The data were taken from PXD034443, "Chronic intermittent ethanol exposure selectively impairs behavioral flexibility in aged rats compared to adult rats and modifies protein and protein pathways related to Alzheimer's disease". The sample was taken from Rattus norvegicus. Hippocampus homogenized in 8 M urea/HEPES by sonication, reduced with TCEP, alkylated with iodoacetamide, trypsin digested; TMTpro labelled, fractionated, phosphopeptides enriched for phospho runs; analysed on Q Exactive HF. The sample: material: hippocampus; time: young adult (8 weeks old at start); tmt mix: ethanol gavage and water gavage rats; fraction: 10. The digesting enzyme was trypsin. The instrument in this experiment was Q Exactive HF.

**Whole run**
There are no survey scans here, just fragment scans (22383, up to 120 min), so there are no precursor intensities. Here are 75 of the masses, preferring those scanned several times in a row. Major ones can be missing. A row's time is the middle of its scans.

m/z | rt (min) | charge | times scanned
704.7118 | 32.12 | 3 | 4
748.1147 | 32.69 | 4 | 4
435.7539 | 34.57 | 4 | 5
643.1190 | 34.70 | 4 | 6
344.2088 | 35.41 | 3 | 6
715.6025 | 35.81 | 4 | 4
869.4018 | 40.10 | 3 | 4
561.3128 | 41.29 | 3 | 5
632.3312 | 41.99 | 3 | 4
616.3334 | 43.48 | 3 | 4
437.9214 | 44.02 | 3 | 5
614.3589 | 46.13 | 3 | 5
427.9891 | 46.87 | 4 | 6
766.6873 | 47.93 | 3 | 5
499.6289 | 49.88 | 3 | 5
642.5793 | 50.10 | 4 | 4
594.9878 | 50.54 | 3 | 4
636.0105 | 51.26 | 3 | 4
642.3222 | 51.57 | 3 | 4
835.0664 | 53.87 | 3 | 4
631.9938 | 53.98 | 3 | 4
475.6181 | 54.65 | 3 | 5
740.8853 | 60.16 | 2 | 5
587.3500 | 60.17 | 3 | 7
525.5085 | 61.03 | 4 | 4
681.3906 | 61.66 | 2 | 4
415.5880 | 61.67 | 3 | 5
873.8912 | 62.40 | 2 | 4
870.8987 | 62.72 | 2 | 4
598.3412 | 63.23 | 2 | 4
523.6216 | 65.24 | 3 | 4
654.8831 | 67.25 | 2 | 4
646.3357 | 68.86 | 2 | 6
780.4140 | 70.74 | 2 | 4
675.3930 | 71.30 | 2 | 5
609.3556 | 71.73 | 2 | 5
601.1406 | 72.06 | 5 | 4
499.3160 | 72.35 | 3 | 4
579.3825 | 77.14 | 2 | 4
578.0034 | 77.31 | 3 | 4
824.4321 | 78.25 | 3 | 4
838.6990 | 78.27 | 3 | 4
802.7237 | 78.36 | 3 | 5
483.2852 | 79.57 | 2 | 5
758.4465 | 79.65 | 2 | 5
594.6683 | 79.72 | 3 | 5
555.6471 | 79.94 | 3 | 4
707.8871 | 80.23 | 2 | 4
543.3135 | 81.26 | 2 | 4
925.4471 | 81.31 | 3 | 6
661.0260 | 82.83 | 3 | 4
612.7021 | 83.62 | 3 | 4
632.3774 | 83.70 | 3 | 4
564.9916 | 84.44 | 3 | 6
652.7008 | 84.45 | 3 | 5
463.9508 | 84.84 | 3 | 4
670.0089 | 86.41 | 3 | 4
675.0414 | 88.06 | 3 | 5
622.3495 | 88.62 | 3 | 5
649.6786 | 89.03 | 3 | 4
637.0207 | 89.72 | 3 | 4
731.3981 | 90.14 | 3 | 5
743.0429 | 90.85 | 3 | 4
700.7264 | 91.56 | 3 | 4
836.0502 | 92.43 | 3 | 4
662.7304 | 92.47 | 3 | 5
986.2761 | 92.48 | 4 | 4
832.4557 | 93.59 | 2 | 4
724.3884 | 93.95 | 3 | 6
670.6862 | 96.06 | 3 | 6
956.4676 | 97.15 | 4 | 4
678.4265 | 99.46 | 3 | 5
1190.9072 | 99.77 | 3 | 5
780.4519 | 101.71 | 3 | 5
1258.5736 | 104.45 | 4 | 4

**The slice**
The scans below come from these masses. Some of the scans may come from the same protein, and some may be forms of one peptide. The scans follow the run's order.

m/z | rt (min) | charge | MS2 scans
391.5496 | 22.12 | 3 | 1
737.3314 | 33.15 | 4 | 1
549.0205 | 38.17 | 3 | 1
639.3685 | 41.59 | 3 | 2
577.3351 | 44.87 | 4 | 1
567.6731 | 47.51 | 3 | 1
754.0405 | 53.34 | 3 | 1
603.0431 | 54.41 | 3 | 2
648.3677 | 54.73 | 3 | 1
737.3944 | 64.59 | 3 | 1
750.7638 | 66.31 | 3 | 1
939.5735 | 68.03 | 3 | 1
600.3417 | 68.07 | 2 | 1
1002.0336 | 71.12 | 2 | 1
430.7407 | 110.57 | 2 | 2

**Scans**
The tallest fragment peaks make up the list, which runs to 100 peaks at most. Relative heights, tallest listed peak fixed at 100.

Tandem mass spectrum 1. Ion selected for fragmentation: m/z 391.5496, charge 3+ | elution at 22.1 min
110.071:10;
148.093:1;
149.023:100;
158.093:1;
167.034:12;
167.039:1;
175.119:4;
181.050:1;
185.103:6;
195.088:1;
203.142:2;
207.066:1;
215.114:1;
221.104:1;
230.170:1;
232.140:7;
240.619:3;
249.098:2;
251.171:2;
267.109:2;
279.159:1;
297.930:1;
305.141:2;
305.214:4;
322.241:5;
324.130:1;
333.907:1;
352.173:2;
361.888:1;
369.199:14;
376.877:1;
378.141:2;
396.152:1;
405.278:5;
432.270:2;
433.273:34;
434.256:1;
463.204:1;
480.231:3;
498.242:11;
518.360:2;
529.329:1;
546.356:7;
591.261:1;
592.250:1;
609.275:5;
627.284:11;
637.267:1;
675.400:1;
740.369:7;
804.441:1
Fragment assignments: y1 +R at 175.119, y2 +G at 232.140, y3 +H at 369.199, y3++ at 185.103, y4 +E at 498.242, y5 +E at 627.284, y6 +I at 740.369, b1 +[TMTpro]-Q at 433.273, b2 +I at 546.356, b3 +E at 675.400, b4 +E at 804.441, y1-NH3 at 158.093, y2-NH3 at 215.114, y3-NH3 at 352.173, y4-H2O at 480.231, y4-H2O++ at 240.619, y5-H2O at 609.275, y5-H2O++ at 305.141, b2-NH3 at 529.329, a1 at 405.278, a2 at 518.360, int HG at 195.088, int EH-H2O at 249.098, int EH at 267.109, int EHG at 324.130, int EEH-H2O at 378.141, int EEH at 396.152, Imm-H at 110.071, cleaved tag at 305.214
Hits:
1. [TMTpro]-QIEEHGR [0.99]
Protein: G protein-regulated inducer of neurite outgrowth 1 (Gprin1, A0A8I6AJM0)

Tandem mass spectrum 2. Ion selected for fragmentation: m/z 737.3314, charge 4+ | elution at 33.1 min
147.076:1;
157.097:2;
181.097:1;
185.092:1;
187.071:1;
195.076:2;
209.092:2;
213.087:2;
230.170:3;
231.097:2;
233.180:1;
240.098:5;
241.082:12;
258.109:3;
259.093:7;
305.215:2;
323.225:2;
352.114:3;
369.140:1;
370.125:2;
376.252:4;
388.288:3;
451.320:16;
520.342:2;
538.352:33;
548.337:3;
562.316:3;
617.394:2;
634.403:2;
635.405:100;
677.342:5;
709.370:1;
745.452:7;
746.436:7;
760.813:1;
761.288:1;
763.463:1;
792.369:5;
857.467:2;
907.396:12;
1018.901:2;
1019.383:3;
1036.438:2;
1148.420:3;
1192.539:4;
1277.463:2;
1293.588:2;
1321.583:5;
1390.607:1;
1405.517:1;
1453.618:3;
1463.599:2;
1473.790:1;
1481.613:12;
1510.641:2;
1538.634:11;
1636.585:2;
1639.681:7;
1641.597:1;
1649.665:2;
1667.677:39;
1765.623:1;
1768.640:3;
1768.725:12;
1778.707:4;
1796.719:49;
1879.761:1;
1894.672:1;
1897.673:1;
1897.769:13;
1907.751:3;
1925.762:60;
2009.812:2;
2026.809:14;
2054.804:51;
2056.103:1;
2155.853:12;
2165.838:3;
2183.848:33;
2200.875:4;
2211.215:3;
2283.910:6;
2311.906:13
Fragment assignments: y1 +K[TMTpro] at 451.320, y2 +S at 538.352, y3 +P at 635.405, y4 +Q at 763.463, b1 +[TMTpro]-A at 376.252, b3 +GE at 562.316, b4 +D at 677.342, b5 +D at 792.369, b6 +D at 907.396, b7 +E at 1036.438, b8 +R at 1192.539, b9 +E at 1321.583, b10 +C[Carbamidomethyl] at 1481.613, b11 +G at 1538.634, b12 +E at 1667.677, b13 +E at 1796.719, b14 +E at 1925.762, b15 +E at 2054.804, b16 +E at 2183.848, b17 +Q at 2311.906, y2-H2O at 520.342, y3-H2O at 617.394, y4-H2O at 745.452, y4-NH3 at 746.436, b10-H2O at 1463.599, b11-H2O++ at 760.813, b12-H2O at 1649.665, b13-H2O at 1778.707, b14-H2O at 1907.751, b15-H2O++ at 1018.901, b16-H2O at 2165.838, a9 at 1293.588, a10 at 1453.618, a11 at 1510.641, a12 at 1639.681, a13 at 1768.725, a14 at 1897.769, a15 at 2026.809, a16 at 2155.853, a17 at 2283.910, int PS-CO at 157.097, int PS at 185.092, int GE at 187.071, int EE-CO at 231.097, int EQ-H2O at 240.098, int EE-H2O at 241.082, int EQ at 258.109, int EE at 259.093, cleaved tag at 305.215
Hits:
1. [TMTpro]-AGEDDDEREC[Carbamidomethyl]GEEEEEQPSK[TMTpro] [0.99]
Protein: Spliceosome associated factor 3, U4/U6 recycling protein (Sart3, D3ZAS8)

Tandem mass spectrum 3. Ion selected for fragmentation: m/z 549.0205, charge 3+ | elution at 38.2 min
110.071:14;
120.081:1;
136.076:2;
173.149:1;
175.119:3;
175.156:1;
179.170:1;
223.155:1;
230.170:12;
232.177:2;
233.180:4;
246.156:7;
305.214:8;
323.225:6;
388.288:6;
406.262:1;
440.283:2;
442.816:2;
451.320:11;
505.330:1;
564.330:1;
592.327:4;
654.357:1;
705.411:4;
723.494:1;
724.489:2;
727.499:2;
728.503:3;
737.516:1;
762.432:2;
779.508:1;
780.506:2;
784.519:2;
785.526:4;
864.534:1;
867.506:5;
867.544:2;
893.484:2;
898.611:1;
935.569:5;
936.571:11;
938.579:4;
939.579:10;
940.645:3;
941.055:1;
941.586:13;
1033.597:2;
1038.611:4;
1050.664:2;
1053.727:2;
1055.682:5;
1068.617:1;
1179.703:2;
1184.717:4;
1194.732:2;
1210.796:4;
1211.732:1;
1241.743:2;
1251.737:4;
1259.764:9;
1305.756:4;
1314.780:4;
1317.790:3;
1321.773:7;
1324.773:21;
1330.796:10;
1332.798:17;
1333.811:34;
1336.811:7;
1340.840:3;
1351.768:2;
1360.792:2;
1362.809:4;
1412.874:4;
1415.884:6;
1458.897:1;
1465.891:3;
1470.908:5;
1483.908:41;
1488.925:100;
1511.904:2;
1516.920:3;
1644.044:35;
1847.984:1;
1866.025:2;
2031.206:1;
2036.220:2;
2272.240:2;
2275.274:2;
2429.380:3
Fragment assignments: y1 +K[TMTpro] at 451.320, y3 +GK[TMTpro] at 940.645, y4 +I at 1053.727, b3 +[TMTpro]-EGT at 592.327, b4 +I at 705.411, b5 +G at 762.432, b6 +K[TMTpro] at 1194.732, a1 at 406.262, a3 at 564.330, cleaved tag at 305.214
Hits:
1. [TMTpro]-EGTIGK[TMTpro]K[TMTpro] [0.90]
Protein: Potassium/sodium hyperpolarization-activated cyclic nucleotide-gated channel 2 (Hcn2, Q9JKA9) (or a close relative)

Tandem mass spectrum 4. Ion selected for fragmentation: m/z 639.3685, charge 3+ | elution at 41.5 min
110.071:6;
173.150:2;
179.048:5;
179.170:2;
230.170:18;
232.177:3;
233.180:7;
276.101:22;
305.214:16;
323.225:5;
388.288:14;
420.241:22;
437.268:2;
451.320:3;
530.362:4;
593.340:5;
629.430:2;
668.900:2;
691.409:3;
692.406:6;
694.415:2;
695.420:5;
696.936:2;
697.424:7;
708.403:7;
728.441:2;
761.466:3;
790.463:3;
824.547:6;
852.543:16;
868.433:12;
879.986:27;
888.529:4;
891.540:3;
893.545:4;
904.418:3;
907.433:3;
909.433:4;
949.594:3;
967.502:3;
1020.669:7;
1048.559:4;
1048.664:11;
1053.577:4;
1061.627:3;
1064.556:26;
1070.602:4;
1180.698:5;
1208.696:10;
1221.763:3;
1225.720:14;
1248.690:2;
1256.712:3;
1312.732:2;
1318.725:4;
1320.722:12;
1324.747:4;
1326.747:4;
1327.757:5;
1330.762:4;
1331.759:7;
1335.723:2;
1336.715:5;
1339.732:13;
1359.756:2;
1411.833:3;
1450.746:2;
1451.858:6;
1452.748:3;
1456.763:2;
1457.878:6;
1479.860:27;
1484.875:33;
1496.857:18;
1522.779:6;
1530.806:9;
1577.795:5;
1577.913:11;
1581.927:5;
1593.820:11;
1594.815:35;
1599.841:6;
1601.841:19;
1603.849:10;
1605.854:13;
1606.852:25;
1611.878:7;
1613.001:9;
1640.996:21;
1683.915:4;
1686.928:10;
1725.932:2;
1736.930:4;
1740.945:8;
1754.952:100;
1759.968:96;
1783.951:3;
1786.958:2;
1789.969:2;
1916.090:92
Fragment assignments: y1 +C[Carbamidomethyl] at 179.048, y2 +P at 276.101, y3 +K[TMTpro] at 708.403, y4 +C[Carbamidomethyl] at 868.433, y5 +V at 967.502, y6 +P at 1064.556, y7 +K[TMTpro] at 1496.857, b1 +[TMTpro]-D at 420.241, b2 +K[TMTpro] at 852.543, b3 +P at 949.594, b4 +V at 1048.664, b5 +C[Carbamidomethyl] at 1208.696, b6 +K[TMTpro] at 1640.996, a2 at 824.547, a4 at 1020.669, a5 at 1180.698, a6 at 1613.001, precursor at 1916.090, int K[TMTpro]PV at 629.430, int VC[Carbamidomethyl]K[TMTpro] at 692.406, cleaved tag at 305.214
Hits:
1. [TMTpro]-DK[TMTpro]PVC[Carbamidomethyl]K[TMTpro]PC[Carbamidomethyl] [0.99]
Protein: Testin (Tes, Q2LAP6)

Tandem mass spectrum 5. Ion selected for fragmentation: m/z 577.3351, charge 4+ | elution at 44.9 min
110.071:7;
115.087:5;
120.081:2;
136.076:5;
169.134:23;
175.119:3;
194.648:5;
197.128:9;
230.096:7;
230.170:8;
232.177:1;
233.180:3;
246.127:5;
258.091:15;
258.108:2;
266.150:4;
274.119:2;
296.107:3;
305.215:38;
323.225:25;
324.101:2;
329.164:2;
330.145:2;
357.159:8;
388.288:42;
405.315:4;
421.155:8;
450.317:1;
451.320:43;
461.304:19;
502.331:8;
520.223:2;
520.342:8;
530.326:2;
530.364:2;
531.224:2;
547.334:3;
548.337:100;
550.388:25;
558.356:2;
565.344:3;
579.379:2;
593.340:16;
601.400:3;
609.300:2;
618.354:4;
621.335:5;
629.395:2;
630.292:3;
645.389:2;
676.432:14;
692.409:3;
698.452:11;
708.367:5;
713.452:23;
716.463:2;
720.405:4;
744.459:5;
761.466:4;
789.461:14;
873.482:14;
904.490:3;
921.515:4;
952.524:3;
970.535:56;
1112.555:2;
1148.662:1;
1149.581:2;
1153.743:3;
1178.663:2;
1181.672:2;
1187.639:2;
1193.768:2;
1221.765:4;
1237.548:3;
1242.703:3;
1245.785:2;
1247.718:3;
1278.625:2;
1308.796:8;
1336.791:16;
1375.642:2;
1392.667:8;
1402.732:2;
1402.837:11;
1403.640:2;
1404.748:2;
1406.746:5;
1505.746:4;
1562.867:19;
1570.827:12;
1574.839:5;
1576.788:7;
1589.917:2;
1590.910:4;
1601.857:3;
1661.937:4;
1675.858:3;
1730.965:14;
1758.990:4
Fragment assignments: y1 +K[TMTpro] at 451.320, y2 +V at 550.388, y3 +Y at 713.452, y4 +C[Carbamidomethyl] at 873.482, y5 +P at 970.535, y6 +K[TMTpro] at 1402.837, y7 +C[Carbamidomethyl] at 1562.867, y8 +V at 1661.937, y9 +P at 1758.990, b2 +DK[TMTpro] at 548.337, b3 +P at 645.389, b4 +V at 744.459, b5 +C[Carbamidomethyl] at 904.490, b6 +K[TMTpro] at 1336.791, b2-H2O at 530.326, a2 at 520.342, a4 at 716.463, a6 at 1308.796, int PV-CO at 169.134, int PV at 197.128, int PC[Carbamidomethyl]-CO at 230.096, int PC[Carbamidomethyl] at 258.091, int C[Carbamidomethyl]Y-CO at 296.107, int C[Carbamidomethyl]Y at 324.101, int PVC[Carbamidomethyl] at 357.159, int PC[Carbamidomethyl]Y at 421.155, int PC[Carbamidomethyl]YV at 520.223, int K[TMTpro]P at 530.364, int C[Carbamidomethyl]K[TMTpro]-CO at 565.344, int C[Carbamidomethyl]K[TMTpro] at 593.340, int VC[Carbamidomethyl]K[TMTpro] at 692.409, int K[TMTpro]PVC[Carbamidomethyl] at 789.461, Imm-Y at 136.076, cleaved tag at 305.215
Hits:
1. DK[TMTpro]PVC[Carbamidomethyl]K[TMTpro]PC[Carbamidomethyl]YVK[TMTpro] [0.99]
Protein: Testin (Tes, Q2LAP6)

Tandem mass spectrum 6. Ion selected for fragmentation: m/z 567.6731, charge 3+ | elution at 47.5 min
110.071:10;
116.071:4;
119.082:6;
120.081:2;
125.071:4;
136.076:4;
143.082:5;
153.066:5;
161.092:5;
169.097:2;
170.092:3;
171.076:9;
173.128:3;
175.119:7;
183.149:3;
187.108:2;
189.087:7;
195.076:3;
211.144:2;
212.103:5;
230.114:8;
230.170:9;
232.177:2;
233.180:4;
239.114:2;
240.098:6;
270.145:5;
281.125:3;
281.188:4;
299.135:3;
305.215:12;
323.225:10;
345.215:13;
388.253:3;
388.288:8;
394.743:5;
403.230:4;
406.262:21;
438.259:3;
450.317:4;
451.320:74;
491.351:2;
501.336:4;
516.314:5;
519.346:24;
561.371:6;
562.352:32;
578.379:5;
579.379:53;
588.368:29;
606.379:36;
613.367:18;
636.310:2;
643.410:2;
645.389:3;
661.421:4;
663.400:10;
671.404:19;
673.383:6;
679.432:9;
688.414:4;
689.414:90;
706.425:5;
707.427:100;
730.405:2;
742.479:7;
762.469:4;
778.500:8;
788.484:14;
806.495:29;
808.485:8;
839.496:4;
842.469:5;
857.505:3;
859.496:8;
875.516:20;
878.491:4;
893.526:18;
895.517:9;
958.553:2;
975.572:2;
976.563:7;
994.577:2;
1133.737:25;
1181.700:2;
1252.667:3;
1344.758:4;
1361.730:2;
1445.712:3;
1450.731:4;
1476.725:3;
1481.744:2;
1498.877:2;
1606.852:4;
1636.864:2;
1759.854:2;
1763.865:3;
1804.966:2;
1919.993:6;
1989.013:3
Fragment assignments: y1 +K[TMTpro] at 451.320, y2 +Q at 579.379, y4 +TQ at 808.485, y5 +S at 895.517, b1 +[TMTpro]-T at 406.262, b2 +L at 519.346, b3 +S at 606.379, b4 +T at 707.427, b5 +V at 806.495, b6 +S at 893.526, b7 +T at 994.577, y2-H2O at 561.371, y2-NH3 at 562.352, y5-NH3 at 878.491, b2-H2O at 501.336, b3-H2O at 588.368, b4-H2O at 689.414, b5-H2O at 788.484, b6-H2O at 875.516, b7-H2O at 976.563, a2 at 491.351, a3 at 578.379, a4 at 679.432, a5 at 778.500, int ST-CO at 161.092, int VS-H2O at 169.097, int ST-H2O at 171.076, int VS at 187.108, int ST at 189.087, int TQ-H2O at 212.103, int TQ at 230.114, cleaved tag at 305.215
Hits:
1. [TMTpro]-TLSTVSTQQK[TMTpro] [0.99]
Protein: Golgin subfamily A member 2 (Golga2, Q62839)

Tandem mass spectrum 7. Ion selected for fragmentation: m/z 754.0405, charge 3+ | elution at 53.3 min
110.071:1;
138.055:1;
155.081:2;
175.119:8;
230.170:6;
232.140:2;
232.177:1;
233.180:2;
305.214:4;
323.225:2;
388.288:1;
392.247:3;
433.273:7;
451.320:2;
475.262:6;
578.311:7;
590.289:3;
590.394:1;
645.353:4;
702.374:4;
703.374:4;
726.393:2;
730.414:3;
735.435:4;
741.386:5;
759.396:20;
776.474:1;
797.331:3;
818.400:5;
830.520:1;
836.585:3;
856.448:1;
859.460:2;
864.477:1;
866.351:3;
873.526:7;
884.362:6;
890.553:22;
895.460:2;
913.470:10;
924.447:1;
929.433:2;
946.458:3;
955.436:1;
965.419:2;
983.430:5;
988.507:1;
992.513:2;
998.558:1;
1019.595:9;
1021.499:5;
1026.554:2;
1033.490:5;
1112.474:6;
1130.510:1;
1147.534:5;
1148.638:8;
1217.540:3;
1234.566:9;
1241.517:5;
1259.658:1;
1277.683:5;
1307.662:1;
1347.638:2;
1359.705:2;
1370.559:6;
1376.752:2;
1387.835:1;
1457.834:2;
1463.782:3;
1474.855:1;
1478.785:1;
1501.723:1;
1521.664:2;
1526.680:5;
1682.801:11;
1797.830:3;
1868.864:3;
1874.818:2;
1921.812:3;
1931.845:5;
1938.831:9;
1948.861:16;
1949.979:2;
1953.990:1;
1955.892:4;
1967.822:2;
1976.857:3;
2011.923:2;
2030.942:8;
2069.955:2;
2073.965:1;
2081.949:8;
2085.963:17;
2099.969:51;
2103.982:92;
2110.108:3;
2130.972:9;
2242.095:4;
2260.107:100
Fragment assignments: y1 +R at 175.119, y2 +G at 232.140, y5 +SGV at 475.262, y6 +D at 590.289, y7 +L at 703.374, y8 +D at 818.400, y9 +Q at 946.458, y10 +S at 1033.490, y11 +N at 1147.534, y12 +S at 1234.566, y13 +L at 1347.638, y15 +PG at 1501.723, b2 +[TMTpro]-GA at 433.273, b4 +PD at 645.353, b5 +G at 702.374, b6 +G at 759.396, b7 +P at 856.448, b8 +G at 913.470, b9 +L at 1026.554, y9-NH3 at 929.433, y11-NH3 at 1130.510, y12-NH3 at 1217.540, b6-H2O at 741.386, b8-H2O at 895.460, a9 at 998.558, precursor at 2260.107, cleaved tag at 305.214
Hits:
1. [TMTpro]-GAPDGGPGLSNSQDLDSGVGR [0.99]
Protein: PDZ domain containing 4 (Pdzd4, D3ZLI9)

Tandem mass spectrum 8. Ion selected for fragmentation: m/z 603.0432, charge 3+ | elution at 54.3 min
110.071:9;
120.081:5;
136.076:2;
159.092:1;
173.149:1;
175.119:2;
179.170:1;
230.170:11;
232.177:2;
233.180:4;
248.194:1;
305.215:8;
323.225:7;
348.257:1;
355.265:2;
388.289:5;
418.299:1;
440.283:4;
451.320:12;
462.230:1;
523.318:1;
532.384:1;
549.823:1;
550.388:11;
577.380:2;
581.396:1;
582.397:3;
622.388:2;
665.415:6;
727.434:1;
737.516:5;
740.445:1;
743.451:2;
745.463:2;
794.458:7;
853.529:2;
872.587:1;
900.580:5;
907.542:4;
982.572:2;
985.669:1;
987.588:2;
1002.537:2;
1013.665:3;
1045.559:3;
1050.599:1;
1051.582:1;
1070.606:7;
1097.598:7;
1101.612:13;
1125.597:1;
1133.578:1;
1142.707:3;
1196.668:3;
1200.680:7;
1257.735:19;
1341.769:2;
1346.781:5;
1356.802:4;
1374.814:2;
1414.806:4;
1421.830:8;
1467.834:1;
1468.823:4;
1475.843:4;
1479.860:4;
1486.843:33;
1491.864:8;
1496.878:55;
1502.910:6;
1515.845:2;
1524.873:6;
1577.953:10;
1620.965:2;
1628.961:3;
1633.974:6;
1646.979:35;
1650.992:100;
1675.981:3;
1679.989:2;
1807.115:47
Fragment assignments: y1 +K[TMTpro] at 451.320, y2 +V at 550.388, y3 +D at 665.415, y4 +E at 794.458, y5 +L at 907.542, y6 +Y at 1070.606, b1 +[TMTpro]-K[TMTpro] at 737.516, b2 +Y at 900.580, b3 +L at 1013.665, b4 +E at 1142.707, b5 +D at 1257.735, b6 +V at 1356.802, a2 at 872.587, a3 at 985.669, precursor at 1807.115, Imm-Y at 136.076, cleaved tag at 305.215
Hits:
1. [TMTpro]-K[TMTpro]YLEDVK[TMTpro] [0.99]
Protein: Hamartin (Tsc1, Q9Z136)

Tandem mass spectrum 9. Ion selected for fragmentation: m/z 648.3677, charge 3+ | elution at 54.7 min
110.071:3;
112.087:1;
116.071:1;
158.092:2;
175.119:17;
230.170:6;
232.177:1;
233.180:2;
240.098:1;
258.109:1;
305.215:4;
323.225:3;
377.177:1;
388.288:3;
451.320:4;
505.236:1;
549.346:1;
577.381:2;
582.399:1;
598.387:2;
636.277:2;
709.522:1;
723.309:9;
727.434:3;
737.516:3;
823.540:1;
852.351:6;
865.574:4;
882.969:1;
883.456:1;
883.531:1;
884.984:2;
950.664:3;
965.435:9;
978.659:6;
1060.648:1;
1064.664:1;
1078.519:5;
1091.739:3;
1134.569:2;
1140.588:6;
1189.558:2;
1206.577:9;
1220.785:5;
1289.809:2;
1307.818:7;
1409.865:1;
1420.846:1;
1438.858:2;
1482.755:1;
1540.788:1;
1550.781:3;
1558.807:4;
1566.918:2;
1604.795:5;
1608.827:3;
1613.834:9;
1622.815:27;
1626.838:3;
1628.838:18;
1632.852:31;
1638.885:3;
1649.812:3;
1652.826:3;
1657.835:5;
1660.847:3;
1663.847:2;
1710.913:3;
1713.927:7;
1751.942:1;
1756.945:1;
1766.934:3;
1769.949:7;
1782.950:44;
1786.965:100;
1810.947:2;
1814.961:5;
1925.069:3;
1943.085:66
Fragment assignments: y1 +R at 175.119, y3 +SD at 377.177, y4 +Q at 505.236, y5 +M at 636.277, y6 +S at 723.309, y7 +E at 852.351, y8 +L at 965.435, y9 +I at 1078.519, y10 +Q at 1206.577, b1 +[TMTpro]-K[TMTpro] at 737.516, b2 +Q at 865.574, b3 +I at 978.659, b4 +L at 1091.739, b5 +E at 1220.785, b6 +S at 1307.818, b7 +M at 1438.858, b8 +Q at 1566.918, b10++ +SD at 884.984, y1-NH3 at 158.092, y10-NH3 at 1189.558, b6-H2O at 1289.809, b7-H2O at 1420.846, b10-NH3 at 1751.942, a1 at 709.522, a3 at 950.664, precursor at 1943.085, Imm-R-NH3 at 112.087, cleaved tag at 305.215
Hits:
1. [TMTpro]-K[TMTpro]QILESMQSDR [0.99]
Protein: Golgin subfamily A member 2 (Golga2, Q62839)

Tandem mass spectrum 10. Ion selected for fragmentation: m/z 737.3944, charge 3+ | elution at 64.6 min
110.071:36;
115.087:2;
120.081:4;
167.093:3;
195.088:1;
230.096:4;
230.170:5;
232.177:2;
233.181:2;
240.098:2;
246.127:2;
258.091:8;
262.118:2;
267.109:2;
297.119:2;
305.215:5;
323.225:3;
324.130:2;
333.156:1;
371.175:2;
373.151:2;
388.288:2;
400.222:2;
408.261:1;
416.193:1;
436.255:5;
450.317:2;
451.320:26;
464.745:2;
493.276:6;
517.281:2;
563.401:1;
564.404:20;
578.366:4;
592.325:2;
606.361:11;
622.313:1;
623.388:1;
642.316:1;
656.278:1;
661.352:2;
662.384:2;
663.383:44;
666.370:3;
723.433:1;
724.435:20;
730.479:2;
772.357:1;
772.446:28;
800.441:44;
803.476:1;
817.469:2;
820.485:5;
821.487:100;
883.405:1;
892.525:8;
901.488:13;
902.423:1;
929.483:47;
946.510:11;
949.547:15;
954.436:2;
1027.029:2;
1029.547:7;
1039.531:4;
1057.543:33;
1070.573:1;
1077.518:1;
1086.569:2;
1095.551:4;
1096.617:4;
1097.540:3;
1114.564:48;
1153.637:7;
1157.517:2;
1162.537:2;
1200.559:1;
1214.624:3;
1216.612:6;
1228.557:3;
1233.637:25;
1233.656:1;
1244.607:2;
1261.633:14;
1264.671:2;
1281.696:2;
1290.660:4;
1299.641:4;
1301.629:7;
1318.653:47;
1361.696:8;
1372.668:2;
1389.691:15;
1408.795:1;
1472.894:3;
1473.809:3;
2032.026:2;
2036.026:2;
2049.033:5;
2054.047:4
Fragment assignments: y1 +K[TMTpro] at 451.320, y2 +L at 564.404, y3 +C[Carbamidomethyl] at 724.435, y4 +P at 821.487, y5 +A at 892.525, y6 +G at 949.547, y7 +F at 1096.617, y8 +G at 1153.637, y9 +Q at 1281.696, b1 +[TMTpro]-M at 436.255, b2 +G at 493.276, b3 +L at 606.361, b4 +G at 663.383, b5 +H at 800.441, b6 +E at 929.483, b7 +Q at 1057.543, b8 +G at 1114.564, b9 +F at 1261.633, b10 +G at 1318.653, b11 +A at 1389.691, y4-H2O at 803.476, y9-NH3 at 1264.671, b7-H2O at 1039.531, b8-NH3 at 1097.540, b9-NH3 at 1244.607, b9-H2O++ at 622.313, b10-NH3 at 1301.629, b11-NH3 at 1372.668, a1 at 408.261, a3 at 578.366, a5 at 772.446, a6 at 901.488, a7 at 1029.547, a8 at 1086.569, a9 at 1233.637, a10 at 1290.660, a11 at 1361.696, int GH-CO at 167.093, int GH at 195.088, int PC[Carbamidomethyl]-CO at 230.096, int PC[Carbamidomethyl] at 258.091, int GFG at 262.118, int HE at 267.109, int GHE at 324.130, int QGF at 333.156, int PC[Carbamidomethyl]L at 371.175, Imm-H at 110.071, Imm-F at 120.081, cleaved tag at 305.215
Hits:
1. [TMTpro]-MGLGHEQGFGAPC[Carbamidomethyl]LK[TMTpro] [0.99]
Protein: Testin (Tes, Q2LAP6)

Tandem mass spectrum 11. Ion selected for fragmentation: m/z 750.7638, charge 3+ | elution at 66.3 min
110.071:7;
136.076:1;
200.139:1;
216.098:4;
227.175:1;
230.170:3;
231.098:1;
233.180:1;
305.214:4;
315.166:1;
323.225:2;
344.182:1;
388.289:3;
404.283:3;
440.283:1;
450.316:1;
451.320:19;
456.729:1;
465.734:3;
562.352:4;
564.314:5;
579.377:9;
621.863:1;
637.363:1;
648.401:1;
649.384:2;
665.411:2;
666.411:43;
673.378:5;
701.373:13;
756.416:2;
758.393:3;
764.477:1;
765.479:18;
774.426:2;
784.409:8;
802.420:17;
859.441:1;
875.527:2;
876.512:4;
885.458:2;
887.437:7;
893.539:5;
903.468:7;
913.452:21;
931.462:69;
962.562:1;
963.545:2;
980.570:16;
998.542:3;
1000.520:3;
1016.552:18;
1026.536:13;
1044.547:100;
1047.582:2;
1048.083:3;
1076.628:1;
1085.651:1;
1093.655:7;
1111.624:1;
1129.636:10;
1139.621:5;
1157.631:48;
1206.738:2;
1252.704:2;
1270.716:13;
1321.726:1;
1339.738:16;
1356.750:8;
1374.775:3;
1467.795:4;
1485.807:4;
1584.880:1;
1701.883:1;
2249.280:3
Fragment assignments: y1 +K[TMTpro] at 451.320, y2 +Q at 579.377, y3 +S at 666.411, y4 +V at 765.479, y5 +Q at 893.539, y6 +S at 980.570, y7 +L at 1093.655, y8 +L at 1206.738, b1 +[TMTpro]-V at 404.283, b2 +C[Carbamidomethyl] at 564.314, b3 +H at 701.373, b4 +T at 802.420, b5 +E at 931.462, b6 +L at 1044.547, b7 +L at 1157.631, b8 +L at 1270.716, b10 +SQ at 1485.807, b11 +V at 1584.880, y2-NH3 at 562.352, y3-H2O at 648.401, y3-NH3 at 649.384, y5-H2O at 875.527, y5-NH3 at 876.512, y6-H2O at 962.562, y6-NH3 at 963.545, y7-NH3 at 1076.628, b4-H2O at 784.409, b5-H2O at 913.452, b6-H2O at 1026.536, b7-H2O at 1139.621, b8-H2O at 1252.704, b9-H2O at 1339.738, b10-H2O at 1467.795, a3 at 673.378, a4 at 774.426, a5 at 903.468, a6 at 1016.552, a7 at 1129.636, int SQ at 216.098, int LL at 227.175, int TE at 231.098, int SQV at 315.166, int TEL at 344.182, Imm-H at 110.071, cleaved tag at 305.214
Hits:
1. [TMTpro]-VC[Carbamidomethyl]HTELLLSQVSQK[TMTpro] [0.99]
Protein: Hamartin (Tsc1, Q9Z136)

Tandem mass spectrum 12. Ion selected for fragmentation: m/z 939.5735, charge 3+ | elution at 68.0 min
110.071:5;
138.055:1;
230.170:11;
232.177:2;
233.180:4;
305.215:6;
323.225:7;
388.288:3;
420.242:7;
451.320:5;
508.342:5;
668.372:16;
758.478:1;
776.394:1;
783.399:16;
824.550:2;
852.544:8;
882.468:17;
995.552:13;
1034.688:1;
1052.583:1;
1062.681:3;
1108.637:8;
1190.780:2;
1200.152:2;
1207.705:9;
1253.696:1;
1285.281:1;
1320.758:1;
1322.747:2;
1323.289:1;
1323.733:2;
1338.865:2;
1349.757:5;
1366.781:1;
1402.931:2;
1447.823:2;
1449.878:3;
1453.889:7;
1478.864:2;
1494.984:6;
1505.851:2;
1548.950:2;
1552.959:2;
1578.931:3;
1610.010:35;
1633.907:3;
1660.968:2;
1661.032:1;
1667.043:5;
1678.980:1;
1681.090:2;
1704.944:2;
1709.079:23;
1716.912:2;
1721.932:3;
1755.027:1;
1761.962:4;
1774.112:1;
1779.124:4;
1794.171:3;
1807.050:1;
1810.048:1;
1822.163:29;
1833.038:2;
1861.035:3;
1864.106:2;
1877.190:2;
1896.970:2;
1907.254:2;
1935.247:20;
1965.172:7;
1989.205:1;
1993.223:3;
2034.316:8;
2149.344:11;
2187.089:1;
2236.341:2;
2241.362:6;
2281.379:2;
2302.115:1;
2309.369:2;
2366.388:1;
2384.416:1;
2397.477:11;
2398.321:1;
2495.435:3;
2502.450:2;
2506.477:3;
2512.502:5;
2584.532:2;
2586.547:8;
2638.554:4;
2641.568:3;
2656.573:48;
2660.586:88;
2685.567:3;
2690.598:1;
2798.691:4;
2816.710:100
Fragment assignments: y1 +K[TMTpro] at 451.320, y2 +G at 508.342, y3 +C[Carbamidomethyl] at 668.372, y4 +D at 783.399, y5 +V at 882.468, y6 +I at 995.552, y7 +I at 1108.637, y8 +V at 1207.705, y10 +K[TMTpro]D at 1755.027, y12 +PL at 1965.172, y13 +K[TMTpro] at 2397.477, b1 +[TMTpro]-D at 420.242, b2 +K[TMTpro] at 852.544, b4 +PL at 1062.681, b5 +K[TMTpro] at 1494.984, b6 +D at 1610.010, b7 +V at 1709.079, b8 +I at 1822.163, b9 +I at 1935.247, b10 +V at 2034.316, b11 +D at 2149.344, b12 +C[Carbamidomethyl] at 2309.369, b13 +G at 2366.388, a2 at 824.550, a4 at 1034.688, a7 at 1681.090, a8 at 1794.171, a9 at 1907.254, a12 at 2281.379, precursor at 2816.710, int PLK[TMTpro]D at 758.478, cleaved tag at 305.215
Hits:
1. [TMTpro]-DK[TMTpro]PLK[TMTpro]DVIIVDC[Carbamidomethyl]GK[TMTpro] [0.99]
Protein: Peptidyl-prolyl cis-trans isomerase B (Ppib, P24368)

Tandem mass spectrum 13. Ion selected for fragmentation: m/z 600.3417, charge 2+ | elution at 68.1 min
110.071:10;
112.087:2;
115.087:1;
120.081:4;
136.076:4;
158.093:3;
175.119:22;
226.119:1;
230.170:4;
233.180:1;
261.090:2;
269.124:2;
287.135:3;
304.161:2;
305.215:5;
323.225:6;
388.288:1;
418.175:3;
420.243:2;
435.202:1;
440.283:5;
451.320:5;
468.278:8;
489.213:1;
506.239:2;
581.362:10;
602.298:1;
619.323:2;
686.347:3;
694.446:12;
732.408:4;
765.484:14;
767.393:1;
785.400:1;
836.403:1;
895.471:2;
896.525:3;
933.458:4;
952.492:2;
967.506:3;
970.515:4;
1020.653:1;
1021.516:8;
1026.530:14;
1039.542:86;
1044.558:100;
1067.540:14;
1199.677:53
Fragment assignments: y1 +R at 175.119, y2 +E at 304.161, y3 +M at 435.202, y4 +A at 506.239, y5 +L at 619.323, y6 +L at 732.408, b1 +[TMTpro]-Y at 468.278, b2 +L at 581.362, b3 +L at 694.446, b4 +A at 765.484, b5 +M at 896.525, y1-NH3 at 158.093, y2-NH3 at 287.135, y3-NH3 at 418.175, y4-NH3 at 489.213, y5-NH3 at 602.298, a1 at 440.283, precursor at 1199.677, Imm-R-NH3 at 112.087, Imm-Y at 136.076, cleaved tag at 305.215
Hits:
1. [TMTpro]-YLLAMER [0.99]
Protein: Spliceosome associated factor 3, U4/U6 recycling protein (Sart3, D3ZAS8)

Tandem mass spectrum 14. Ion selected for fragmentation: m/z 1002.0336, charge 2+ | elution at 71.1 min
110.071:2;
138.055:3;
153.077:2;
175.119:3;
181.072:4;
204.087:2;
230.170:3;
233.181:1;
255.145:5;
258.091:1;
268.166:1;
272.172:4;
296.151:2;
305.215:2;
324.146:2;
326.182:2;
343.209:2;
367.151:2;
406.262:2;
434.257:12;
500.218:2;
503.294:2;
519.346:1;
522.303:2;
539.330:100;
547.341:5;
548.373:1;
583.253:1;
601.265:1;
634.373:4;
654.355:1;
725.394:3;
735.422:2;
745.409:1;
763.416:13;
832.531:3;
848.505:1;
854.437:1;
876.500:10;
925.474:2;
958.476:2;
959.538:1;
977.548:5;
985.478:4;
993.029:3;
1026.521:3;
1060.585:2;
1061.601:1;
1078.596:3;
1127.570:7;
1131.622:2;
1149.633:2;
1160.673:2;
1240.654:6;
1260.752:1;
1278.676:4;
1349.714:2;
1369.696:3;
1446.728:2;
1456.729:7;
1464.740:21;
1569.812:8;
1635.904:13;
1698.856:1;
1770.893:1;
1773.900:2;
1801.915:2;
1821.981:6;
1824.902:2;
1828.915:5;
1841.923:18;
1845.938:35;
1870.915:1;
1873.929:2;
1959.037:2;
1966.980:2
Fragment assignments: y1 +R at 175.119, y2 +P at 272.172, y3 +A at 343.209, y5 +PV at 539.330, y6 +D at 654.355, y7 +A at 725.394, y8 +E at 854.437, y9 +A at 925.474, y10 +T at 1026.521, y11 +T at 1127.570, y12 +I at 1240.654, y13 +E at 1369.696, y14 +S at 1456.729, y15 +L at 1569.812, b1 +[TMTpro]-E at 434.257, b2 +L at 547.341, b3 +S at 634.373, b4 +E at 763.416, b5 +I at 876.500, b6 +T at 977.548, b7 +T at 1078.596, b8 +A at 1149.633, b9 +E at 1278.676, b10 +A at 1349.714, b11 +D at 1464.740, y2-NH3 at 255.145, y3-NH3 at 326.182, y5-NH3 at 522.303, b4-H2O at 745.409, b6-H2O at 959.538, b7-H2O at 1060.585, b8-H2O at 1131.622, b11-H2O at 1446.728, a1 at 406.262, a2 at 519.346, a4 at 735.422, a5 at 848.505, precursor-H2O++ at 993.029, int PVA at 268.166, cleaved tag at 305.215
Hits:
1. [TMTpro]-ELSEITTAEADPVAPR [0.99]
Protein: Hamartin (Tsc1, Q9Z136)

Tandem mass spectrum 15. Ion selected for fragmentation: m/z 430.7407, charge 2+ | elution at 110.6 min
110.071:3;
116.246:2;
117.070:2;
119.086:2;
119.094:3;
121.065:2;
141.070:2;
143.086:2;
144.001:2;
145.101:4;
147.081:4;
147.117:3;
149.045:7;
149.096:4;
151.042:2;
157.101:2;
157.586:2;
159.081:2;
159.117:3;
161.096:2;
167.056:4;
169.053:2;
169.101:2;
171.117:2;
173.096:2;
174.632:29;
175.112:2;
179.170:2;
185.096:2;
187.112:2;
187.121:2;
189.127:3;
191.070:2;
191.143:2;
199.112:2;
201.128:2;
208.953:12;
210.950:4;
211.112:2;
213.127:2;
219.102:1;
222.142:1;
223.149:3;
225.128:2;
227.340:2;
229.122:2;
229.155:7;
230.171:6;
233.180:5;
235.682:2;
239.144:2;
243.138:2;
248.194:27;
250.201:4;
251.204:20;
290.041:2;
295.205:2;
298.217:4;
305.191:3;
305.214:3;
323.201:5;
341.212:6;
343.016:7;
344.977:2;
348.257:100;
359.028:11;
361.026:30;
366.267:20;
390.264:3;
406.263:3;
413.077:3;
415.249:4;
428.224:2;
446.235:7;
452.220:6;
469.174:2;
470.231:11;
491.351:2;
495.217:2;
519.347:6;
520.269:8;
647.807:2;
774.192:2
Fragment assignments: -
Hits: unassigned

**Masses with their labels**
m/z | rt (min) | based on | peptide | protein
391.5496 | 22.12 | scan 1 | [TMTpro]-QIEEHGR | Gprin1
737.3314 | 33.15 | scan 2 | [TMTpro]-AGEDDDEREC[Carbamidomethyl]GEEEEEQPSK[TMTpro] | Sart3
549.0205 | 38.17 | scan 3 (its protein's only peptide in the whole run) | [TMTpro]-EGTIGK[TMTpro]K[TMTpro] | Hcn2 (or a close relative) (rests on one peptide)
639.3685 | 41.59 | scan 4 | [TMTpro]-DK[TMTpro]PVC[Carbamidomethyl]K[TMTpro]PC[Carbamidomethyl] | Tes
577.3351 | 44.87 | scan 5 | DK[TMTpro]PVC[Carbamidomethyl]K[TMTpro]PC[Carbamidomethyl]YVK[TMTpro] | Tes
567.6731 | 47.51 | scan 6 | [TMTpro]-TLSTVSTQQK[TMTpro] | Golga2
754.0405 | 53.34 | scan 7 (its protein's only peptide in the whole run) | [TMTpro]-GAPDGGPGLSNSQDLDSGVGR | Pdzd4 (rests on one peptide)
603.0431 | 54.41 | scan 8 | [TMTpro]-K[TMTpro]YLEDVK[TMTpro] | Tsc1
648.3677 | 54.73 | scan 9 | [TMTpro]-K[TMTpro]QILESMQSDR | Golga2
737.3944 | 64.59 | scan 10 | [TMTpro]-MGLGHEQGFGAPC[Carbamidomethyl]LK[TMTpro] | Tes
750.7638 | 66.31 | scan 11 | [TMTpro]-VC[Carbamidomethyl]HTELLLSQVSQK[TMTpro] | Tsc1
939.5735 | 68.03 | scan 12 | [TMTpro]-DK[TMTpro]PLK[TMTpro]DVIIVDC[Carbamidomethyl]GK[TMTpro] | Ppib
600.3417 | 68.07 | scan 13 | [TMTpro]-YLLAMER | Sart3
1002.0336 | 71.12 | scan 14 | [TMTpro]-ELSEITTAEADPVAPR | Tsc1
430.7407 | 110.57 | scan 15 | unassigned | -

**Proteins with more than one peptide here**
- Scans 2 and 13: 2 peptides of Spliceosome associated factor 3, U4/U6 recycling protein (Sart3, D3ZAS8). These scans cover residues 402-408 and 641-660 of its 978 residues.
- Scans 4, 5 and 10: 3 peptides of Testin (Tes, Q2LAP6). These scans cover residues 10-24 and 343-353 of its 419 residues.
- Scans 6 and 9: 2 peptides of Golgin subfamily A member 2 (Golga2, Q62839). These scans cover residues 271-280 and 522-532 of its 998 residues.
- Scans 8, 11 and 14: 3 peptides of Hamartin (Tsc1, Q9Z136). These scans cover residues 485-500, 821-834 and 928-934 of its 1163 residues.